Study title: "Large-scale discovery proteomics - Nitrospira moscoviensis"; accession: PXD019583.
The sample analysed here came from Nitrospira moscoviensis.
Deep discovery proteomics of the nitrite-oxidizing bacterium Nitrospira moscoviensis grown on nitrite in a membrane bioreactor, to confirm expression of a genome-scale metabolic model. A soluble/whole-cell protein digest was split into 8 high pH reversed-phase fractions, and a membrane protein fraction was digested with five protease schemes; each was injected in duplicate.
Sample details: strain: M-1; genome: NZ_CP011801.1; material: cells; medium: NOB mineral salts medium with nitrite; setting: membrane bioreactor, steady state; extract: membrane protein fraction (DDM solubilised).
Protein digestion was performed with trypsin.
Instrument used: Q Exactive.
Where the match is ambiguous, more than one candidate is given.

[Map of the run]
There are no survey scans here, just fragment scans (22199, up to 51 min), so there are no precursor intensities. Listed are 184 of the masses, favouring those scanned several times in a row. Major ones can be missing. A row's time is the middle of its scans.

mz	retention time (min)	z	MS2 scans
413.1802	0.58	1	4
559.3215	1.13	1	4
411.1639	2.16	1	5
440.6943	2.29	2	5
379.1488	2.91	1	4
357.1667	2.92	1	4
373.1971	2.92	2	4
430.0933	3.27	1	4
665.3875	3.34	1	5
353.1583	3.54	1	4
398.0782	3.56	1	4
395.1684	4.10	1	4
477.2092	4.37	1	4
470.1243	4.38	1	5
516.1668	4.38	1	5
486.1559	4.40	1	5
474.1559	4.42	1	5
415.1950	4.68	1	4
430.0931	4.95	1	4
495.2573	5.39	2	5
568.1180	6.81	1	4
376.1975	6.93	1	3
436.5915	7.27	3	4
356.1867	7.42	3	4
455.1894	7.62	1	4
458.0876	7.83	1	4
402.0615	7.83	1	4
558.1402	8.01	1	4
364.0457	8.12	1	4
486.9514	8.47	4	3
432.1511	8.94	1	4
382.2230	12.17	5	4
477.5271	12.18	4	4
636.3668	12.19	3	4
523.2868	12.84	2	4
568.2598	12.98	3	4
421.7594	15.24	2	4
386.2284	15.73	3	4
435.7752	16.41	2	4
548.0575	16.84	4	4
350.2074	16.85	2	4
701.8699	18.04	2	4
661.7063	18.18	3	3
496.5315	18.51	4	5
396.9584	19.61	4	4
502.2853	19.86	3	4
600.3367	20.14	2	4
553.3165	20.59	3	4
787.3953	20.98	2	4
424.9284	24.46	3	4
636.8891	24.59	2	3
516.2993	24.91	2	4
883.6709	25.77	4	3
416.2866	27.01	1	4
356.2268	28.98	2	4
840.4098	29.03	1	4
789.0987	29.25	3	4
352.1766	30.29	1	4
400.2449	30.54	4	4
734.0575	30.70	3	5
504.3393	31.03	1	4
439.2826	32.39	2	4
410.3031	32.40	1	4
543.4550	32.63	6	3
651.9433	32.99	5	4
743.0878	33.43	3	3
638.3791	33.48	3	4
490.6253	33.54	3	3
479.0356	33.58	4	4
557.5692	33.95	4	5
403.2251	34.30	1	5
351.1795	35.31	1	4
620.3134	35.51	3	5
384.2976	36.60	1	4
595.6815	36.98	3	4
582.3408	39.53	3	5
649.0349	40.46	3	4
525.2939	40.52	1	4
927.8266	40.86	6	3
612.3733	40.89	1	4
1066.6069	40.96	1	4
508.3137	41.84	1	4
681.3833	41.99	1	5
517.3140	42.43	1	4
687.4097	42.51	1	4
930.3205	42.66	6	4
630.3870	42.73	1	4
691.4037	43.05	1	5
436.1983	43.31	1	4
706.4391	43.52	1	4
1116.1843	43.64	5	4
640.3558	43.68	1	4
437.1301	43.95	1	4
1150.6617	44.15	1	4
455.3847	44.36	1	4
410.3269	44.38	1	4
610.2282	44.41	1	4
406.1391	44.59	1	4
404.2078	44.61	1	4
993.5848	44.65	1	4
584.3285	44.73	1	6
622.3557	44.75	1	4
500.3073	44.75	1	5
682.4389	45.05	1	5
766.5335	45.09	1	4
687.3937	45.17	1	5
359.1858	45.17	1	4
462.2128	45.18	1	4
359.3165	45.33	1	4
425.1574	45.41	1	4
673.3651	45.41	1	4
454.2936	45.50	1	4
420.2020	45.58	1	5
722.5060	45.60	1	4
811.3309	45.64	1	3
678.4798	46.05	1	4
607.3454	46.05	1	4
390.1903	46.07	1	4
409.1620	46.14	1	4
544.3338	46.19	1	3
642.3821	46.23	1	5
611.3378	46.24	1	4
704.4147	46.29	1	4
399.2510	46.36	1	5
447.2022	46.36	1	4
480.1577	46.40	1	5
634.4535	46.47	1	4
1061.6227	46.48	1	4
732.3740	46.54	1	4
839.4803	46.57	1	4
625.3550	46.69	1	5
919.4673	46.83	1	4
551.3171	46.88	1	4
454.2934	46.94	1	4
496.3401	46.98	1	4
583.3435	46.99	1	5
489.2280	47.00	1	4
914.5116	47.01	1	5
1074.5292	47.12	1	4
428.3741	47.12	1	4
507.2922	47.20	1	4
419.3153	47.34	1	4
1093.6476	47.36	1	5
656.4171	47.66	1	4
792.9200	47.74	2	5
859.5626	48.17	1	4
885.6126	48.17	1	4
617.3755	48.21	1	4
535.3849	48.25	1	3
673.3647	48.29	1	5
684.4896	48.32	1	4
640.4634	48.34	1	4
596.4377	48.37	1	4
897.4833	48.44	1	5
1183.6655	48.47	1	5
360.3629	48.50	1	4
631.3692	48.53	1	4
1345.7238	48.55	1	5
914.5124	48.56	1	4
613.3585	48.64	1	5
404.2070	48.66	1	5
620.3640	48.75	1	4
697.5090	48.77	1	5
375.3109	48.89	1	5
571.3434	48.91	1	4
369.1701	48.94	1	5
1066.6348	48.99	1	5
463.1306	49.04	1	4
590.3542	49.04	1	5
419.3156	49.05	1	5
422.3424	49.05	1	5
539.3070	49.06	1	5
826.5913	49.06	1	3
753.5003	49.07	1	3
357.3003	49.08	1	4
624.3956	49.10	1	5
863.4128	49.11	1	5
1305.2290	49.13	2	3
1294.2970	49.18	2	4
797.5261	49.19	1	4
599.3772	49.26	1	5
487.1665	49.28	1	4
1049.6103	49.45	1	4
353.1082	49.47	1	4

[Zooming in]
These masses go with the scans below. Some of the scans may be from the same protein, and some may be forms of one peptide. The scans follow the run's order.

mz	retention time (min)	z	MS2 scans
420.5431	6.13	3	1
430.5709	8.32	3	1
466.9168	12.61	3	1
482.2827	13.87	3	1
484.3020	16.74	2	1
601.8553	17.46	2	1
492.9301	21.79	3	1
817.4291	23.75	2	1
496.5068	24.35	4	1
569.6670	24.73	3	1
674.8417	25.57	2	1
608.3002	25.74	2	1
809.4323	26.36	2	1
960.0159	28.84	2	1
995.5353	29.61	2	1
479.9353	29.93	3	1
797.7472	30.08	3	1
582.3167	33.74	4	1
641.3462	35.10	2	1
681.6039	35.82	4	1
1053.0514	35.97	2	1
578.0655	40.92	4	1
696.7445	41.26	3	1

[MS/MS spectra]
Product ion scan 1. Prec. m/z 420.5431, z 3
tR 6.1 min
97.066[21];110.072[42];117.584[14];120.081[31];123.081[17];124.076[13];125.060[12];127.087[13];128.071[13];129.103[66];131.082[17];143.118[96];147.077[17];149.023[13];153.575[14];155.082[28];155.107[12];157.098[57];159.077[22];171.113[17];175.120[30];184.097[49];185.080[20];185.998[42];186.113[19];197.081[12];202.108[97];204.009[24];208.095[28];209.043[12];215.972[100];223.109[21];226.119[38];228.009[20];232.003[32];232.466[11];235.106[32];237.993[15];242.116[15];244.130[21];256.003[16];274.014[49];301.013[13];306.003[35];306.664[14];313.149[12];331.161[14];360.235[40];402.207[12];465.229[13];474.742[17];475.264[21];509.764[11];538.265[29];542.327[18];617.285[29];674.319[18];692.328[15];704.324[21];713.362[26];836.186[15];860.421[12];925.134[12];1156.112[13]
Peak labels:
110.072	H immonium
120.081	F immonium
157.098	a2
175.120	y1
226.119	int(PGA)
242.116	b3
306.664	y5++
313.149	b4
360.235	y3
465.229	y8-H2O++
475.264	y4
509.764	y9++
538.265	y10++
713.362	y6
860.421	y7
Match: SPGASFTHDKGR
How sure: 0.99
Source protein: DNA-directed RNA polymerase subunit beta (rpoB, A0A0K2GAJ6)

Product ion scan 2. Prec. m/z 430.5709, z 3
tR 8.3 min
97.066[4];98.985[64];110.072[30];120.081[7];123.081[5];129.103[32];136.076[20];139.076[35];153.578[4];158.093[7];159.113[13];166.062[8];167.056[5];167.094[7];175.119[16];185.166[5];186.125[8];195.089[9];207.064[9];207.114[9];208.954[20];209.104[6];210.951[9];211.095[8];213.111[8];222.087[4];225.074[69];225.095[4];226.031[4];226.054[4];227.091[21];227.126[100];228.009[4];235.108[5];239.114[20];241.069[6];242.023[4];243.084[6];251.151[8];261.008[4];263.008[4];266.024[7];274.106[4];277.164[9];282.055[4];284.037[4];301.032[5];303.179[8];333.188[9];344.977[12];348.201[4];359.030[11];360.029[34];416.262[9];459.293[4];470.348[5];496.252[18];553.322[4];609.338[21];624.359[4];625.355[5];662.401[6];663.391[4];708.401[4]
Peak labels:
110.072	H immonium
136.076	Y immonium
158.093	y1-NH3
175.119	y1
239.114	b2
333.188	y3
496.252	y4
609.338	y5
708.401	y6
Match: THASGKVLYSAR
How sure: 0.90
Source protein: DNA-directed RNA polymerase subunit beta (rpoB, A0A0K2GAJ6)

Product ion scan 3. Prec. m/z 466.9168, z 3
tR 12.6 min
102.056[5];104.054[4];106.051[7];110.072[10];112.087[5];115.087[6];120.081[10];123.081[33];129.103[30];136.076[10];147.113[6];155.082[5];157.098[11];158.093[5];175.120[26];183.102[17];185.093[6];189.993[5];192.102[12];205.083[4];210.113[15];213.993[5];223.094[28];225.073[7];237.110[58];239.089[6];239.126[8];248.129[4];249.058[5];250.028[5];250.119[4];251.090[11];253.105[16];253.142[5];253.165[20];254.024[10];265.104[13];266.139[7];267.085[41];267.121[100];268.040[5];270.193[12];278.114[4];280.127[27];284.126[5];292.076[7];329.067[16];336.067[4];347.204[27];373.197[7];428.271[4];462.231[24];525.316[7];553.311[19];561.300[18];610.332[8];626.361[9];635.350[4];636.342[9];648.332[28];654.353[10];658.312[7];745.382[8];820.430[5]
Peak labels:
102.056	E immonium
112.087	R-NH3 immonium
158.093	y1-NH3
175.120	y1
253.165	b2-NH3
270.193	b2
284.126	int(PGE)
347.204	y3
373.197	y7++
462.231	y4
525.316	a5
553.311	b5
561.300	y5
626.361	a6
636.342	b6-H2O
648.332	y6
654.353	b6
745.382	y7
820.430	b8-H2O
Match: LRPGETPSVDTAR
How sure: 0.99
Source protein: DNA-directed RNA polymerase subunit beta (rpoB, A0A0K2GAJ6)

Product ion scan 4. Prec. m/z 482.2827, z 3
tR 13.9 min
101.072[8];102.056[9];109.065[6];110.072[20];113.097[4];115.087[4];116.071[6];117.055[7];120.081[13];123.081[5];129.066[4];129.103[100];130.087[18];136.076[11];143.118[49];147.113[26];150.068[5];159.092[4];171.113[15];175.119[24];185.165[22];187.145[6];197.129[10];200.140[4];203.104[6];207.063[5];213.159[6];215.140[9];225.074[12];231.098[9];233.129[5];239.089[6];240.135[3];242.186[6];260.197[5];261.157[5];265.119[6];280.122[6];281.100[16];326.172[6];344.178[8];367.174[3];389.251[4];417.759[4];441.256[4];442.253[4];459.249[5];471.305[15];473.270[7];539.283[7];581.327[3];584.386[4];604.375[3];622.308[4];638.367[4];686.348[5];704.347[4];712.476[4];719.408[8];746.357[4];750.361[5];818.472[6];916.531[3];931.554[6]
Peak labels:
102.056	E immonium
129.103	y1-H2O
130.087	y1-NH3
143.118	a2
147.113	y1
171.113	b2
261.157	y2
389.251	y3
581.327	y10++
604.375	y5
719.408	y6
818.472	y7
931.554	y8
Match: AVLTELVDSKKNK
How sure: 0.90
Source protein: DNA-directed RNA polymerase subunit beta (rpoB, A0A0K2GAJ6)

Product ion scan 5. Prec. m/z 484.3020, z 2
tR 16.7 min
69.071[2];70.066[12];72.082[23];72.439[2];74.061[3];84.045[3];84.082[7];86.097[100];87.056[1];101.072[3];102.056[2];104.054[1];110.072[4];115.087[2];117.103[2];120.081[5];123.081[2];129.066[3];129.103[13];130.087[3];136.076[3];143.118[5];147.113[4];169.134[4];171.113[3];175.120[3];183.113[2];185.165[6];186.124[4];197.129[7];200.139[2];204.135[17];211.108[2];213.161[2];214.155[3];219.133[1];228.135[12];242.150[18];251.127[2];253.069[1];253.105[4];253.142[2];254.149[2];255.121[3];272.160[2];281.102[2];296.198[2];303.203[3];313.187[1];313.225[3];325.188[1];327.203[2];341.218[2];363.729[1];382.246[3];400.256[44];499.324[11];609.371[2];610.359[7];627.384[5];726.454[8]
Peak labels:
70.066	P immonium
72.082	V immonium
84.045	Q-NH3 immonium
84.082	K-NH3 immonium
86.097	L/I immonium
101.072	a2
129.066	b2
129.103	y1-H2O
130.087	y1-NH3
143.118	int(GI-CO)
147.113	y1
169.134	int(VP-CO)
171.113	int(GI)
185.165	int(IV-CO)
186.124	y2-H2O
197.129	int(VP)
200.139	int(VQ-CO)
204.135	y2
213.161	int(IV)
214.155	a3
228.135	int(VQ)
242.150	b3
254.149	int(PVG)
296.198	int(VPV)
303.203	y3
313.225	a4
325.188	int(QVP)
327.203	int(VQV)
341.218	b4
363.729	y7++
382.246	y4-H2O
400.256	y4
499.324	y5
610.359	y6-NH3
627.384	y6
726.454	y7
Match: AGIVQVPVGK
How sure: 0.99
Source protein: Large ribosomal subunit protein uL1 (rplA, A0A0K2G9K8)

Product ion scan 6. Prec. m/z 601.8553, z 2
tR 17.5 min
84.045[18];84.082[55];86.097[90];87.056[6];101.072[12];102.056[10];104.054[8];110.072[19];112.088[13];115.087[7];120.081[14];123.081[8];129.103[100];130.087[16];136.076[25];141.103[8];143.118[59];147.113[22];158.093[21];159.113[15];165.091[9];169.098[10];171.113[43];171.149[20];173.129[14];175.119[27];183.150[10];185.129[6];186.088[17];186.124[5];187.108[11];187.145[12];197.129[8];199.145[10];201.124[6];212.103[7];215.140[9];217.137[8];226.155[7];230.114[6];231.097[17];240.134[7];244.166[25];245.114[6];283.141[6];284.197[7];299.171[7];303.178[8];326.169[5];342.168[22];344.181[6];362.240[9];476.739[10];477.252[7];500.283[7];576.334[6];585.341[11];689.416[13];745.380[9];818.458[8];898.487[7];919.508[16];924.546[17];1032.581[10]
Relative to scan 4, this peptide measures about 242.13 Da lighter. Shared peaks include scan 4's b2 and y1. Shifted by that mass: that scan's y5 to 362.240 (y3 here), y7 to 576.334 (y5 here), y8 to 689.416 (y6 here).
Peak labels:
84.045	E-H2O immonium
84.082	K-NH3 immonium
86.097	L/I immonium
102.056	E immonium
129.103	y1-H2O
130.087	y1-NH3
143.118	a2
147.113	y1
171.113	b2
284.197	b3
326.169	int(LTE-H2O)
344.181	int(LTE)
362.240	y3
576.334	y5
689.416	y6
818.458	y7
919.508	y8
1032.581	y9
Match: AVLTELVDSKK
How sure: 0.99
Source protein: DNA-directed RNA polymerase subunit beta (rpoB, A0A0K2GAJ6)

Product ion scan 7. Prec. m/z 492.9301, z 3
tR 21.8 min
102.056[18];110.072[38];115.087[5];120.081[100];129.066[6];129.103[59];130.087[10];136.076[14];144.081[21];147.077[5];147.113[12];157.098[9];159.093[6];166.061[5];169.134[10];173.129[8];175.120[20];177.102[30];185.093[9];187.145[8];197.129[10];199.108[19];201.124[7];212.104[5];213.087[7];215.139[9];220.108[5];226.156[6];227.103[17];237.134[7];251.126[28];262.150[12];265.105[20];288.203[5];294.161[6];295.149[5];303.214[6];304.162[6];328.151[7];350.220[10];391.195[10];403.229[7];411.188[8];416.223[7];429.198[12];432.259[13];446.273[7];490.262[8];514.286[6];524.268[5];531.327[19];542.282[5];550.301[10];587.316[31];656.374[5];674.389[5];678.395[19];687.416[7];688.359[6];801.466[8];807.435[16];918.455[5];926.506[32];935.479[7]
Peak labels:
102.056	E immonium
120.081	F immonium
129.103	y1-H2O
130.087	y1-NH3
147.113	y1
199.108	a2
227.103	b2
303.214	y2
328.151	b3
411.188	b4-H2O
429.198	b4
432.259	y3
514.286	a5
524.268	b5-H2O
531.327	y4
542.282	b5
678.395	y5
807.435	y6
Match: PETTLQEFVERK
How sure: 0.99
Source protein: DNA-directed RNA polymerase subunit beta (rpoB, A0A0K2GAJ6)

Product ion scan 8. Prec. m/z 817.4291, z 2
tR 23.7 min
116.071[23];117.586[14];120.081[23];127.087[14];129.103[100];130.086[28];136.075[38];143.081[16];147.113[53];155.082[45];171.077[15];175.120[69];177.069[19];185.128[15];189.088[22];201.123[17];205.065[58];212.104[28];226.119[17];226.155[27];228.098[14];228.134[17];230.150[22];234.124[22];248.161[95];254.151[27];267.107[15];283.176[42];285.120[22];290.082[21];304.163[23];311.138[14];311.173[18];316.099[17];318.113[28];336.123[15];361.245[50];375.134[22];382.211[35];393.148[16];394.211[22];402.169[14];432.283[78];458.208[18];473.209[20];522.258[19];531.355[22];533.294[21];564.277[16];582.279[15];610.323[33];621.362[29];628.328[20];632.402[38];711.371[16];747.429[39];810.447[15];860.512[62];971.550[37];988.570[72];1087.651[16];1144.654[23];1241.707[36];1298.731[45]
Peak labels:
127.087	int(GP-CO)
129.103	y1-H2O
130.086	y1-NH3
147.113	y1
155.082	int(GP)
171.077	b2-H2O
177.069	int(M(ox)G-CO)
185.128	int(AL)
189.088	b2
201.123	int(TV)
205.065	int(M(ox)G)
212.104	int(GPG)
228.134	int(VQ)
230.150	y2-H2O
248.161	y2
254.151	int(PGV)
311.173	int(GPGV)
318.113	b3-H2O
336.123	b3
361.245	y3
375.134	b4-H2O
382.211	int(PGVQ)
393.148	b4
432.283	y4
531.355	y5
610.323	int(PGVQLD)
621.362	y12++
632.402	y6
747.429	y7
860.512	y8
971.550	y9-NH3
988.570	y9
1087.651	y10
1144.654	y11
1241.707	y12
1298.731	y13
Match: STM(ox)GPGVQLDTVALTK
How sure: 0.99
Source protein: Large ribosomal subunit protein uL1 (rplA, A0A0K2G9K8)

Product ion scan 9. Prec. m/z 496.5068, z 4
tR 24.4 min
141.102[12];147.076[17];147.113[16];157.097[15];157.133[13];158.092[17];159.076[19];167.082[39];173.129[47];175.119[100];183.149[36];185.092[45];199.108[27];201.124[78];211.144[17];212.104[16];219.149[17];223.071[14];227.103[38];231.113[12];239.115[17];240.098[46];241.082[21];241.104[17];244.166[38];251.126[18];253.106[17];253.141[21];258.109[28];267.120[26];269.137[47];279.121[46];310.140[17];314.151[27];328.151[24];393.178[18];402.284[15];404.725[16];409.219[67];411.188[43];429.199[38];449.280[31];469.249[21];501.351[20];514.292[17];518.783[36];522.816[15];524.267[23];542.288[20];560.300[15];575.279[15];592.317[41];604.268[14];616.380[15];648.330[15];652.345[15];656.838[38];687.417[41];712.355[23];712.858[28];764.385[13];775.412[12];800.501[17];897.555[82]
Peak labels:
158.092	y1-NH3
175.119	y1
199.108	a2
227.103	b2
310.140	b3-H2O
328.151	b3
404.725	y6++
409.219	y3
411.188	b4-H2O
429.199	b4
469.249	y7++
514.292	a5
518.783	y8++
524.267	b5-H2O
542.288	b5
592.317	y9++
648.330	y10-NH3++
652.345	y5
656.838	y10++
712.355	y11-NH3++
712.858	y11-NH3++ iso1
Match: PETTLQEFVERKDFSR picked at isotope +1
How sure: 0.99
Source protein: DNA-directed RNA polymerase subunit beta (rpoB, A0A0K2GAJ6)

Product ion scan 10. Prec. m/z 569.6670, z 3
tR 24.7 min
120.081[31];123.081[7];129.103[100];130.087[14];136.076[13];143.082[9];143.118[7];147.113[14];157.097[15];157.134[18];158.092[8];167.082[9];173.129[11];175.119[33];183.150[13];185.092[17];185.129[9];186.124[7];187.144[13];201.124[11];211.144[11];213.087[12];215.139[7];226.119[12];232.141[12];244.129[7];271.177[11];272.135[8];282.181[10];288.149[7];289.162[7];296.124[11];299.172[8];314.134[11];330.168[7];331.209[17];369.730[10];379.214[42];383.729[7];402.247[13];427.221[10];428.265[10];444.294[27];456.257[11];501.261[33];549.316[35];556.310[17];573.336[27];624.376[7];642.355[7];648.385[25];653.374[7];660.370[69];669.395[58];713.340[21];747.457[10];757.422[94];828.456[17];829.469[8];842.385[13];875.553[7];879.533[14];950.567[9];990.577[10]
Peak labels:
129.103	int(GV-CO)
143.082	b2
157.097	int(GV)
157.134	int(LA-CO)
158.092	y1-NH3
167.082	int(PS-H2O)
175.119	y1
183.150	int(IP-CO)
185.092	int(PS)
185.129	int(LA)
211.144	int(IP)
232.141	y2
271.177	a4
282.181	int(PLA)
296.124	int(PSE-H2O)
299.172	b4
314.134	int(PSE)
330.168	int(SEL)
331.209	y3
379.214	y7++
383.729	b8++
427.221	int(PSEL)
444.294	y4
556.310	b6
573.336	y5
642.355	y6-H2O
660.370	y6
669.395	b7
757.422	y7
828.456	y8
879.533	b9
950.567	b10
Match: AAGVKEIPLAPSELVGR
How sure: 0.99
Source protein: DNA-directed RNA polymerase subunit beta (rpoB, A0A0K2GAJ6)

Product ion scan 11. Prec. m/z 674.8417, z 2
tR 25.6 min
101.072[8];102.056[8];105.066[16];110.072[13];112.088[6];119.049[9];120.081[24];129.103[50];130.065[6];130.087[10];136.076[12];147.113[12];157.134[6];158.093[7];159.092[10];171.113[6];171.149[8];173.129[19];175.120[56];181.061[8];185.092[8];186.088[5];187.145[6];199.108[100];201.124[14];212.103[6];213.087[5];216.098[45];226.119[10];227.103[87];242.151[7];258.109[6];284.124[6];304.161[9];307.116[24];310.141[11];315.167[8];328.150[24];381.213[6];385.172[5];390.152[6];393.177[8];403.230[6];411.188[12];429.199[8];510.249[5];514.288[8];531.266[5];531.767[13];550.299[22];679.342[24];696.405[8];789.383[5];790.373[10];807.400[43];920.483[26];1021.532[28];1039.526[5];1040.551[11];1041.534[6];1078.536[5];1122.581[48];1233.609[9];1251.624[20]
Relative to scan 7, the neutral mass is about 128.10 Da lighter. Recurring here: scan 7's b2, b3 and b4. Shifted by that mass: that scan's y2 to 175.120 (y1 here), y3 to 304.161 (y2 here), y4 to 403.230 (y3 here), y5 to 550.299 (y4 here), y6 to 679.342 (y5 here).
Peak labels:
101.072	Q immonium
102.056	E immonium
112.088	R-NH3 immonium
120.081	F immonium
158.093	y1-NH3
175.120	y1
199.108	a2
227.103	b2
242.151	int(LQ)
258.109	int(QE)
304.161	y2
310.141	b3-H2O
328.150	b3
403.230	y3
411.188	b4-H2O
429.199	b4
550.299	y4
679.342	y5
789.383	y6-H2O
790.373	y6-NH3
807.400	y6
920.483	y7
1021.532	y8
1122.581	y9
1233.609	y10-H2O
1251.624	y10
Match: PETTLQEFVER
How sure: 0.99
Source protein: DNA-directed RNA polymerase subunit beta (rpoB, A0A0K2GAJ6)

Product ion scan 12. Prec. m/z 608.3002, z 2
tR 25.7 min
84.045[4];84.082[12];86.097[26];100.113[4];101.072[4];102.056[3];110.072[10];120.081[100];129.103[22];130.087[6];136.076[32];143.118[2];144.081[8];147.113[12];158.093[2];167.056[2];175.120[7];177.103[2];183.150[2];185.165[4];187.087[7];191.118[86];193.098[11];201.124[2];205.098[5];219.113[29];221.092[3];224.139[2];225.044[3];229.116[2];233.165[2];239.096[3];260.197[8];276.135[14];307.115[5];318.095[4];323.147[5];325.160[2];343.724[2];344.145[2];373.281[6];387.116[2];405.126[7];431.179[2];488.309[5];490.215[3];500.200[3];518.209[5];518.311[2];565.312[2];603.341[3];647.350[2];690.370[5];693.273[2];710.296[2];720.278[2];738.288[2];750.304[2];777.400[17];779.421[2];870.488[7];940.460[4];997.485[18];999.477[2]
Peak labels:
84.082	K-NH3 immonium
86.097	L/I immonium
120.081	F immonium
129.103	y1-H2O
130.087	y1-NH3
136.076	Y immonium
147.113	y1
177.103	int(FG-CO)
191.118	a2
193.098	int(GY-CO)
201.124	int(DL-CO)
205.098	int(FG)
219.113	b2
221.092	int(GY)
229.116	int(DL)
260.197	y2
276.135	b3
318.095	int(SDD)
344.145	int(DDL)
373.281	y3
405.126	int(SSDD)
431.179	int(SDDL)
488.309	y4
603.341	y5
690.370	y6
777.400	y7
940.460	y8
997.485	y9
Match: AFGYSSDDLLK
How sure: 0.99
Source protein: DNA-directed RNA polymerase subunit beta (rpoB, A0A0K2GAJ6)

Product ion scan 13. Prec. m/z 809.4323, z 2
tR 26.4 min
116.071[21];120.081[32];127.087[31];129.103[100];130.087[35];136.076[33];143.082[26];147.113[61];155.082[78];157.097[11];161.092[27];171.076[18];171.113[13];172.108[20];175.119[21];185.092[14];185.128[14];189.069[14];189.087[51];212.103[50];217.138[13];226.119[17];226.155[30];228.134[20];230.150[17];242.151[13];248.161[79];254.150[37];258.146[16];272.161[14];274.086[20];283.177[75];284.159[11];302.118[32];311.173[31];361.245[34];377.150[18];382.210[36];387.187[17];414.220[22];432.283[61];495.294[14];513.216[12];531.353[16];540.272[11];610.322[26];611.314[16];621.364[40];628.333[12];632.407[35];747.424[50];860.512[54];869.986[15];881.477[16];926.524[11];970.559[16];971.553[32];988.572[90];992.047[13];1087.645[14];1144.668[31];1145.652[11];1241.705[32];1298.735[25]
Against scan 8, the neutral mass is about 15.99 Da lighter. The peaks in common include scan 8's y7, y8, y9, y10, y11, y12, y12++ and y13. Shifted by that mass: that scan's b4 to 377.150.
Peak labels:
127.087	int(GP-CO)
129.103	y1-H2O
130.087	y1-NH3
147.113	y1
155.082	int(GP)
157.097	int(GV)
161.092	a2
171.076	b2-H2O
171.113	int(VA)
185.128	int(AL)
189.069	int(MG)
189.087	b2
212.103	int(GPG)
228.134	int(VQ)
230.150	y2-H2O
242.151	int(QL)
248.161	y2
254.150	int(PGV)
272.161	int(TVA)
302.118	b3-H2O
311.173	int(GPGV)
361.245	y3
377.150	b4
382.210	int(PGVQ)
387.187	int(DTVA)
432.283	y4
495.294	int(PGVQL)
513.216	b6-H2O
531.353	y5
610.322	int(PGVQLD)
621.364	y12++
632.407	y6
747.424	y7
860.512	y8
970.559	y9-H2O
971.553	y9-NH3
988.572	y9
1087.645	y10
1144.668	y11
1241.705	y12
1298.735	y13
Match: STMGPGVQLDTVALTK
How sure: 0.99
Source protein: Large ribosomal subunit protein uL1 (rplA, A0A0K2G9K8)

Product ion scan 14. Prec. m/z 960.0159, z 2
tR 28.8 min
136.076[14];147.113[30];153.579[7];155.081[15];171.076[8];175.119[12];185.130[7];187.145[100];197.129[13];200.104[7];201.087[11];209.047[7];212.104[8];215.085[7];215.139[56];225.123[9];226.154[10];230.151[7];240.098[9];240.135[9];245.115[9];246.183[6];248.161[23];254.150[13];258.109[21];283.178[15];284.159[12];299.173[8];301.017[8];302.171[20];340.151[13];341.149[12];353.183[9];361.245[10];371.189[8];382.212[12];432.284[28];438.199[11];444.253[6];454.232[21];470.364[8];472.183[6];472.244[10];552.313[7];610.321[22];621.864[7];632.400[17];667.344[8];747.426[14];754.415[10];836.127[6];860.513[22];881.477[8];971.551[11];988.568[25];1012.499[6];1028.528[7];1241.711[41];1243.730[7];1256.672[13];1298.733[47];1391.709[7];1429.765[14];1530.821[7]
Against scan 13, this peptide measures about 301.17 Da heavier. Shared peaks include scan 13's y3, y4, y6, y7, y8, y9, y12 and y13.
Peak labels:
147.113	y1
155.081	int(GP)
185.130	int(AL)
187.145	a2
197.129	b2-H2O
212.104	int(GPG)
215.139	b2
230.151	y2-H2O
248.161	y2
254.150	int(PGV)
284.159	b3-H2O
302.171	b3
361.245	y3
382.212	int(PGVQ)
432.284	y4
472.244	b5-H2O
610.321	int(PGVQLD)
632.400	y6
747.426	y7
860.513	y8
971.551	y9-NH3
988.568	y9
1241.711	y12
1298.733	y13
1429.765	y14
1530.821	y15
Match: TISSTMGPGVQLDTVALTK
How sure: 0.99
Source protein: Large ribosomal subunit protein uL1 (rplA, A0A0K2G9K8)

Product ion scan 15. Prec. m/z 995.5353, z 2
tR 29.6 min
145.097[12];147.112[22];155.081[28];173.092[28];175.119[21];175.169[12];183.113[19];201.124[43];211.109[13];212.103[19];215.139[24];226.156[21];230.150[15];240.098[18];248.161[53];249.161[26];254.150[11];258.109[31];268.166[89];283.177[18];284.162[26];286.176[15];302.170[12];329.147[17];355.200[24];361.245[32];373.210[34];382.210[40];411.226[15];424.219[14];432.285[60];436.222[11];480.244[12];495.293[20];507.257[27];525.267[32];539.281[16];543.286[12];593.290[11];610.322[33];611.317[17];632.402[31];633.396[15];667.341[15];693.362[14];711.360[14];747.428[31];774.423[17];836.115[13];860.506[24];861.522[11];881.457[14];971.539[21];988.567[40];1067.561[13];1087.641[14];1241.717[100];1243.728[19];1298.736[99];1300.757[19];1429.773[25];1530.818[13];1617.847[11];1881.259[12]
Against scan 14, the neutral mass is about 71.04 Da heavier. The peaks in common include scan 14's y6, y7, y8, y9, y12, y13, y14 and y15. Moved by the same mass: that scan's b2 to 286.176 (b3 here), b3 to 373.210 (b4 here).
Peak labels:
145.097	a2
147.112	y1
155.081	b2-H2O
173.092	b2
183.113	int(IS-H2O)
201.124	int(IS)
212.103	int(GPG)
215.139	int(TI)
230.150	y2-H2O
248.161	y2
254.150	int(PGV)
268.166	b3-H2O
284.162	int(TIS-H2O)
286.176	b3
302.170	int(TIS)
355.200	b4-H2O
361.245	y3
373.210	b4
382.210	int(PGVQ)
432.285	y4
495.293	int(PGVQL)
543.286	b6-H2O
610.322	int(PGVQLD)
632.402	y6
747.428	y7
860.506	y8
971.539	y9-NH3
988.567	y9
1087.641	y10
1241.717	y12
1298.736	y13
1429.773	y14
1530.818	y15
1617.847	y16
Match: ATISSTMGPGVQLDTVALTK
How sure: 0.99
Source protein: Large ribosomal subunit protein uL1 (rplA, A0A0K2G9K8)

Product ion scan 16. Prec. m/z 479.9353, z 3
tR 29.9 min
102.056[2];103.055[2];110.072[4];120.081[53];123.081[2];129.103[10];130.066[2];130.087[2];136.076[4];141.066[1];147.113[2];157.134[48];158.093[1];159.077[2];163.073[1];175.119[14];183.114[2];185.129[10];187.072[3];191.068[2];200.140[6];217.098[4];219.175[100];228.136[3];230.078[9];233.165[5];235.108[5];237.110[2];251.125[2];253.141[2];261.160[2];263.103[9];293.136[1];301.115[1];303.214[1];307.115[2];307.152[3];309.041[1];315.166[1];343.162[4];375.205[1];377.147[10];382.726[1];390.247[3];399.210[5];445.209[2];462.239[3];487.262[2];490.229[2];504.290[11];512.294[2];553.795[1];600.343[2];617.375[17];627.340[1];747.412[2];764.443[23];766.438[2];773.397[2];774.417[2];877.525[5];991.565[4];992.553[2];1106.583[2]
Peak labels:
120.081	F immonium
157.134	a2
158.093	y1-NH3
175.119	y1
185.129	b2
200.140	int(NL-CO)
228.136	int(NL)
230.078	int(DN)
233.165	int(LF-CO)
235.108	int(FD-CO)
261.160	int(LF)
263.103	int(FD)
303.214	y2
315.166	int(LNS)
343.162	int(DNL)
375.205	int(NLF)
377.147	int(FDN)
382.726	y6++
390.247	y3
462.239	int(FLNS)
487.262	y4-NH3
490.229	int(LFDN)
504.290	y4
600.343	y5-NH3
617.375	y5
627.340	y10++
747.412	y6-NH3
764.443	y6
877.525	y7
991.565	y8
Match: ALFDNLFLNSKR
How sure: 0.99
Source protein: DNA-directed RNA polymerase subunit beta (rpoB, A0A0K2GAJ6)

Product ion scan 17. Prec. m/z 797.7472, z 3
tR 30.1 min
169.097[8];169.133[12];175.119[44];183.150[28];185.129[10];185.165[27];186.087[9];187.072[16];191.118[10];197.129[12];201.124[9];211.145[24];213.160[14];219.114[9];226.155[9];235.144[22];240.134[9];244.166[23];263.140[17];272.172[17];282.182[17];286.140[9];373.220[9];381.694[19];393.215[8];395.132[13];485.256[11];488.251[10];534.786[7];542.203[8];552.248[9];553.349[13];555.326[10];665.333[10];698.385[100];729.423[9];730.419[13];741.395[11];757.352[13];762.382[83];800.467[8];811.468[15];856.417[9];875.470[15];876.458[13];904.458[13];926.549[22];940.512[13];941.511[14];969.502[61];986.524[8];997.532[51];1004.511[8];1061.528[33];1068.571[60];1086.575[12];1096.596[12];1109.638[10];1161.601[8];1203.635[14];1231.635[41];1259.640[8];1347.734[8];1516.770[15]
Peak labels:
175.119	y1
185.165	a2
213.160	b2
286.140	int(VGE)
381.694	y6++
485.256	b8++
488.251	y4-CH4SO
534.786	b9++
552.248	y4
665.333	y5
698.385	y6-CH4SO
762.382	y6
811.468	y7-CH4SO
875.470	y7
940.512	y8-CH4SO
941.511	a8
969.502	b8
997.532	y9-CH4SO
1004.511	y8
1061.528	y9
1068.571	b9
1096.596	y10-CH4SO
1203.635	a10
1231.635	b10
1516.770	b13
Match: VLDVREQEVYVGELPLM(ox)TER
How sure: 0.99
Source protein: DNA-directed RNA polymerase subunit beta (rpoB, A0A0K2GAJ6)

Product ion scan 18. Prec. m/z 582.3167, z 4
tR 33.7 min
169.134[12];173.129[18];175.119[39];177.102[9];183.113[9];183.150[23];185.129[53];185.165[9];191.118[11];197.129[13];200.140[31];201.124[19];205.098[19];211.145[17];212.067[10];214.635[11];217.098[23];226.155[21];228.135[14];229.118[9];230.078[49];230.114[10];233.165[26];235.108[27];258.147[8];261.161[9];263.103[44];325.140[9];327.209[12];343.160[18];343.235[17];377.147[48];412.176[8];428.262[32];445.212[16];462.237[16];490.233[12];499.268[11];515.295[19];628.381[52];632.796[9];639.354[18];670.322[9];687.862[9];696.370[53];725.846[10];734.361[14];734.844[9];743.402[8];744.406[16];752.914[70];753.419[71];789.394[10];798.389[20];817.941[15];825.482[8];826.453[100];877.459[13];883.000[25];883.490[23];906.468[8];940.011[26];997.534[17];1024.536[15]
Peak labels:
169.134	int(PV-CO)
173.129	int(LS-CO)
175.119	y1
183.113	int(LS-H2O)
185.129	b2
197.129	int(PV)
200.140	int(NL-CO)
201.124	int(LS)
214.635	y4++
228.135	int(NL)
229.118	int(DL)
230.078	int(DN)
233.165	int(LF-CO)
235.108	int(FD-CO)
258.147	y5++
261.161	int(LF)
263.103	int(FD)
343.160	int(DNL)
377.147	int(FDN)
428.262	y4
462.237	int(FLNS)
490.233	int(LFDN)
499.268	y17++++
515.295	y5
628.381	y6
639.354	y11++
687.862	y12-NH3++
696.370	y12++
743.402	y7
744.406	y13-NH3++
752.914	y13++
753.419	y13++ iso1
817.941	y14-NH3++
826.453	y14++
883.000	y15++
906.468	y8
940.011	y16++
997.534	y17++
Match: ALFDNLFLNSKRYDLSPVGR picked at isotope +1
How sure: 0.99
Source protein: DNA-directed RNA polymerase subunit beta (rpoB, A0A0K2GAJ6)

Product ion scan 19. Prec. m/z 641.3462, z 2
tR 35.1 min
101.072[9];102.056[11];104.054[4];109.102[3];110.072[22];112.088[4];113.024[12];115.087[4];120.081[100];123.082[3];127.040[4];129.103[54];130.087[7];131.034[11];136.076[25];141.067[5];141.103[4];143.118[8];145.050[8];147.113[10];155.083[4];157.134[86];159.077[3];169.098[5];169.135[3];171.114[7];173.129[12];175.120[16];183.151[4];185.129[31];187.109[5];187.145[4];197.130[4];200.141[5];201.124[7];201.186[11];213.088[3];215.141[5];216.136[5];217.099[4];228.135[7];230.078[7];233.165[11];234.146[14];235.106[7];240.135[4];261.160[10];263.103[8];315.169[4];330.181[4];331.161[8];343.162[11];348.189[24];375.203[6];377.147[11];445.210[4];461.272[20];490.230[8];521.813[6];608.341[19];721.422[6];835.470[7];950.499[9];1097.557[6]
Compared with scan 16, this peptide measures about 156.11 Da lighter. The peaks in common include that scan's b2. Shifted by that mass: scan 16's y2 to 147.113 (y1 here), y3 to 234.146 (y2 here), y4 to 348.189 (y3 here), y5 to 461.272 (y4 here), y6 to 608.341 (y5 here).
Peak labels:
120.081	F immonium
129.103	y1-H2O
130.087	y1-NH3
147.113	y1
157.134	a2
185.129	b2
200.141	int(NL-CO)
216.136	y2-H2O
228.135	int(NL)
230.078	int(DN)
233.165	int(LF-CO)
234.146	y2
235.106	int(FD-CO)
261.160	int(LF)
263.103	int(FD)
315.169	int(LNS)
330.181	y3-H2O
331.161	y3-NH3
343.162	int(DNL)
348.189	y3
375.203	int(NLF)
377.147	int(FDN)
461.272	y4
490.230	int(LFDN)
608.341	y5
721.422	y6
835.470	y7
950.499	y8
1097.557	y9
Match: ALFDNLFLNSK
How sure: 0.99
Source protein: DNA-directed RNA polymerase subunit beta (rpoB, A0A0K2GAJ6)

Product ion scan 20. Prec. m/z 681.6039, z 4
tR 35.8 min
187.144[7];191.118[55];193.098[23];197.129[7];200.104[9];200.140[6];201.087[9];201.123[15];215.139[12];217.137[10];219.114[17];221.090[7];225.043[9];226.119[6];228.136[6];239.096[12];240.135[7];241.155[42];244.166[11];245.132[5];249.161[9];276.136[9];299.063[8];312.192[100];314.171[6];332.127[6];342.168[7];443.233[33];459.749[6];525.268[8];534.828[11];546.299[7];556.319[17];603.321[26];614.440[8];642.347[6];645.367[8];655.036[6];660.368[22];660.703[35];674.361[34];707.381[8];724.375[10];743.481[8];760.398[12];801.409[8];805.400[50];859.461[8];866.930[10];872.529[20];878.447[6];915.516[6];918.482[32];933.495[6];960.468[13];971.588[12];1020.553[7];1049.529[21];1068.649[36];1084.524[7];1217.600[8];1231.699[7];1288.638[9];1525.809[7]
Peak labels:
191.118	a2
219.114	b2
276.136	b3
534.828	y9++
614.440	y5
743.481	y6
872.529	y7
971.588	y8
1068.649	y9
1231.699	y10
1288.638	b22++
1525.809	y12
Match: AFGYSSDDLLKMYYPVEEIRVVK picked at isotope +1
How sure: 0.90
Source protein: DNA-directed RNA polymerase subunit beta (rpoB, A0A0K2GAJ6)

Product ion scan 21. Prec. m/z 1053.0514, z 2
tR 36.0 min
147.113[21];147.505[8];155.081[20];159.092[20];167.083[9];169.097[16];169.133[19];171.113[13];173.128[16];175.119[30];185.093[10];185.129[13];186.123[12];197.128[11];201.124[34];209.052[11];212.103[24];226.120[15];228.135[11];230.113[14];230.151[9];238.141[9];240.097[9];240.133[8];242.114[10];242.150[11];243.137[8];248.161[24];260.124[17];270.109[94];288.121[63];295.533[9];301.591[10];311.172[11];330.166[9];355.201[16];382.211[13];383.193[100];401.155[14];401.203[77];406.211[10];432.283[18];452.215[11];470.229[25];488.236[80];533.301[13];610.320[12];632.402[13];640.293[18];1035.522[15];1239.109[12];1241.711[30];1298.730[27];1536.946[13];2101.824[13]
Peak labels:
147.113	y1
155.081	int(GP)
171.113	int(VA)
173.128	int(IS-CO)
185.129	int(AL)
201.124	int(IS)
212.103	int(GPG)
228.135	int(VQ)
230.151	y2-H2O
242.150	int(QL)
248.161	y2
260.124	a3
270.109	b3-H2O
288.121	b3
311.172	int(GPGV)
330.166	int(LDT)
382.211	int(PGVQ)
383.193	b4-H2O
401.203	b4
432.283	y4
470.229	b5-H2O
488.236	b5
610.320	int(PGVQLD)
632.402	y6
1241.711	y12
1298.730	y13
Match: (fo)-SATISSTMGPGVQLDTVALTK
How sure: 0.40
Source protein: Large ribosomal subunit protein uL1 (rplA, A0A0K2G9K8), if the peptide is right

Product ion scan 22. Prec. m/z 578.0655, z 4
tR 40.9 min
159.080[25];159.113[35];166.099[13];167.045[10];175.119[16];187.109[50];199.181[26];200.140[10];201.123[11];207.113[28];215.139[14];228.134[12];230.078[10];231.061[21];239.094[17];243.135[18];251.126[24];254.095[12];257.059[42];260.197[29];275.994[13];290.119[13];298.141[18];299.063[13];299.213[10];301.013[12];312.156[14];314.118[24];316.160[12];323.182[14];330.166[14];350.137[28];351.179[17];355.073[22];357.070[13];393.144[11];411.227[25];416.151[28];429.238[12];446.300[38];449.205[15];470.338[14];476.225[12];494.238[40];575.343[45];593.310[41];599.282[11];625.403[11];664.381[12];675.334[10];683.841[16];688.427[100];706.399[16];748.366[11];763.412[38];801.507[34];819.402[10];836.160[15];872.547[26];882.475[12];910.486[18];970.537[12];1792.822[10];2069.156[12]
Peak labels:
159.113	a2
187.109	b2
215.139	y4-NH3++
260.197	y2
312.156	int(IES-H2O)
330.166	int(IES)
350.137	int(SFD)
393.144	int(YDN)
429.238	int(IESV)
446.300	y4
449.205	b4
575.343	y5
683.841	b12++
688.427	y6
801.507	y7
872.547	y8
Match: VSFDVNKLYDNAAAIIESVIK
How sure: 0.90
Source protein: Large ribosomal subunit protein uL1 (rplA, A0A0K2G9K8)

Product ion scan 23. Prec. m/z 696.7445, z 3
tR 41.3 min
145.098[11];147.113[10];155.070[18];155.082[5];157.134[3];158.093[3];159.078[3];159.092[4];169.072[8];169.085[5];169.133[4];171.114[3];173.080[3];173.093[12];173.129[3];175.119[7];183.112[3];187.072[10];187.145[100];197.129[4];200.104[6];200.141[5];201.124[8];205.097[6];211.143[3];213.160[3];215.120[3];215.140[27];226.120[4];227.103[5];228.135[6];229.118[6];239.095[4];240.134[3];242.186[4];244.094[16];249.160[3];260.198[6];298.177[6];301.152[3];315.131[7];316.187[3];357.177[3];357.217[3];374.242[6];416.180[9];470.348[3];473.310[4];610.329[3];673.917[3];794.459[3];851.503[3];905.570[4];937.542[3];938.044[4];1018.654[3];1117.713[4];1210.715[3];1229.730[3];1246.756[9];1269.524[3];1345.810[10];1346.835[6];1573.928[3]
Peak labels:
145.098	int(TA-CO)
147.113	y1
155.082	int(TA-H2O)
173.093	int(TA)
187.145	a2
197.129	b2-H2O
200.104	int(AQ)
200.141	int(NL-CO)
201.124	int(DI-CO)
213.160	int(IV)
215.140	b2
228.135	int(NL)
229.118	int(DI)
242.186	y2-H2O
244.094	int(QD)
260.198	y2
298.177	b3-H2O
301.152	int(TAQ)
315.131	int(AQD)
316.187	b3
357.177	int(QDI)
357.217	y3-NH3
374.242	y3
416.180	int(TAQD)
473.310	y4
851.503	y14++
905.570	y7
937.542	y16++
938.044	y16++ iso1
1018.654	y8
1117.713	y9
1229.730	y10-NH3
1246.756	y10
1345.810	y11
1573.928	y13
Match: TLTAQDIVEVIRYLVNLK
How sure: 0.99
Source protein: DNA-directed RNA polymerase subunit beta (rpoB, A0A0K2GAJ6)

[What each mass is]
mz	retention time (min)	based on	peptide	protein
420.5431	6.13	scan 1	SPGASFTHDKGR	rpoB
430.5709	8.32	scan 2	THASGKVLYSAR	rpoB
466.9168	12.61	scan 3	LRPGETPSVDTAR	rpoB
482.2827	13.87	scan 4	AVLTELVDSKKNK	rpoB
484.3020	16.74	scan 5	AGIVQVPVGK	rplA
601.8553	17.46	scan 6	AVLTELVDSKK	rpoB
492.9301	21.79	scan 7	PETTLQEFVERK	rpoB
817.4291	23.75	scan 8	STM(ox)GPGVQLDTVALTK	rplA
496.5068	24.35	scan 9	PETTLQEFVERKDFSR picked at isotope +1	rpoB
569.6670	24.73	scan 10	AAGVKEIPLAPSELVGR	rpoB
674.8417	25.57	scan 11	PETTLQEFVER	rpoB
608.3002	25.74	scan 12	AFGYSSDDLLK	rpoB
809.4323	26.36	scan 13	STMGPGVQLDTVALTK	rplA
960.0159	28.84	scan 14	TISSTMGPGVQLDTVALTK	rplA
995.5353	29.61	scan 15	ATISSTMGPGVQLDTVALTK	rplA
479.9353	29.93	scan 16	ALFDNLFLNSKR	rpoB
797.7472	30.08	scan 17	VLDVREQEVYVGELPLM(ox)TER	rpoB
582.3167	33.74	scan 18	ALFDNLFLNSKRYDLSPVGR picked at isotope +1	rpoB
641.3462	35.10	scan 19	ALFDNLFLNSK	rpoB
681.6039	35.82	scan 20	AFGYSSDDLLKMYYPVEEIRVVK picked at isotope +1	rpoB
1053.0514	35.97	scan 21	(fo)-SATISSTMGPGVQLDTVALTK (only a guess)	rplA, if the peptide is right
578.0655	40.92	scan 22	VSFDVNKLYDNAAAIIESVIK	rplA
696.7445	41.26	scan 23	TLTAQDIVEVIRYLVNLK	rpoB

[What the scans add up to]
- Scans 1, 2, 3, 4, 6, 7, 9, 10, 11, 12, 16, 17, 18, 19, 20 and 23: 16 peptides of DNA-directed RNA polymerase subunit beta (rpoB, A0A0K2GAJ6). These scans cover residues 2-17, 120-139, 158-181, 218-240, 287-316, 377-409 and 426-443 of its 1318 residues.
- Scans 5, 8, 13, 14, 15 and 22: 5 peptides of Large ribosomal subunit protein uL1 (rplA, A0A0K2G9K8). These scans cover residues 164-194 and 208-227 of its 230 residues. Scan 21 may belong here too.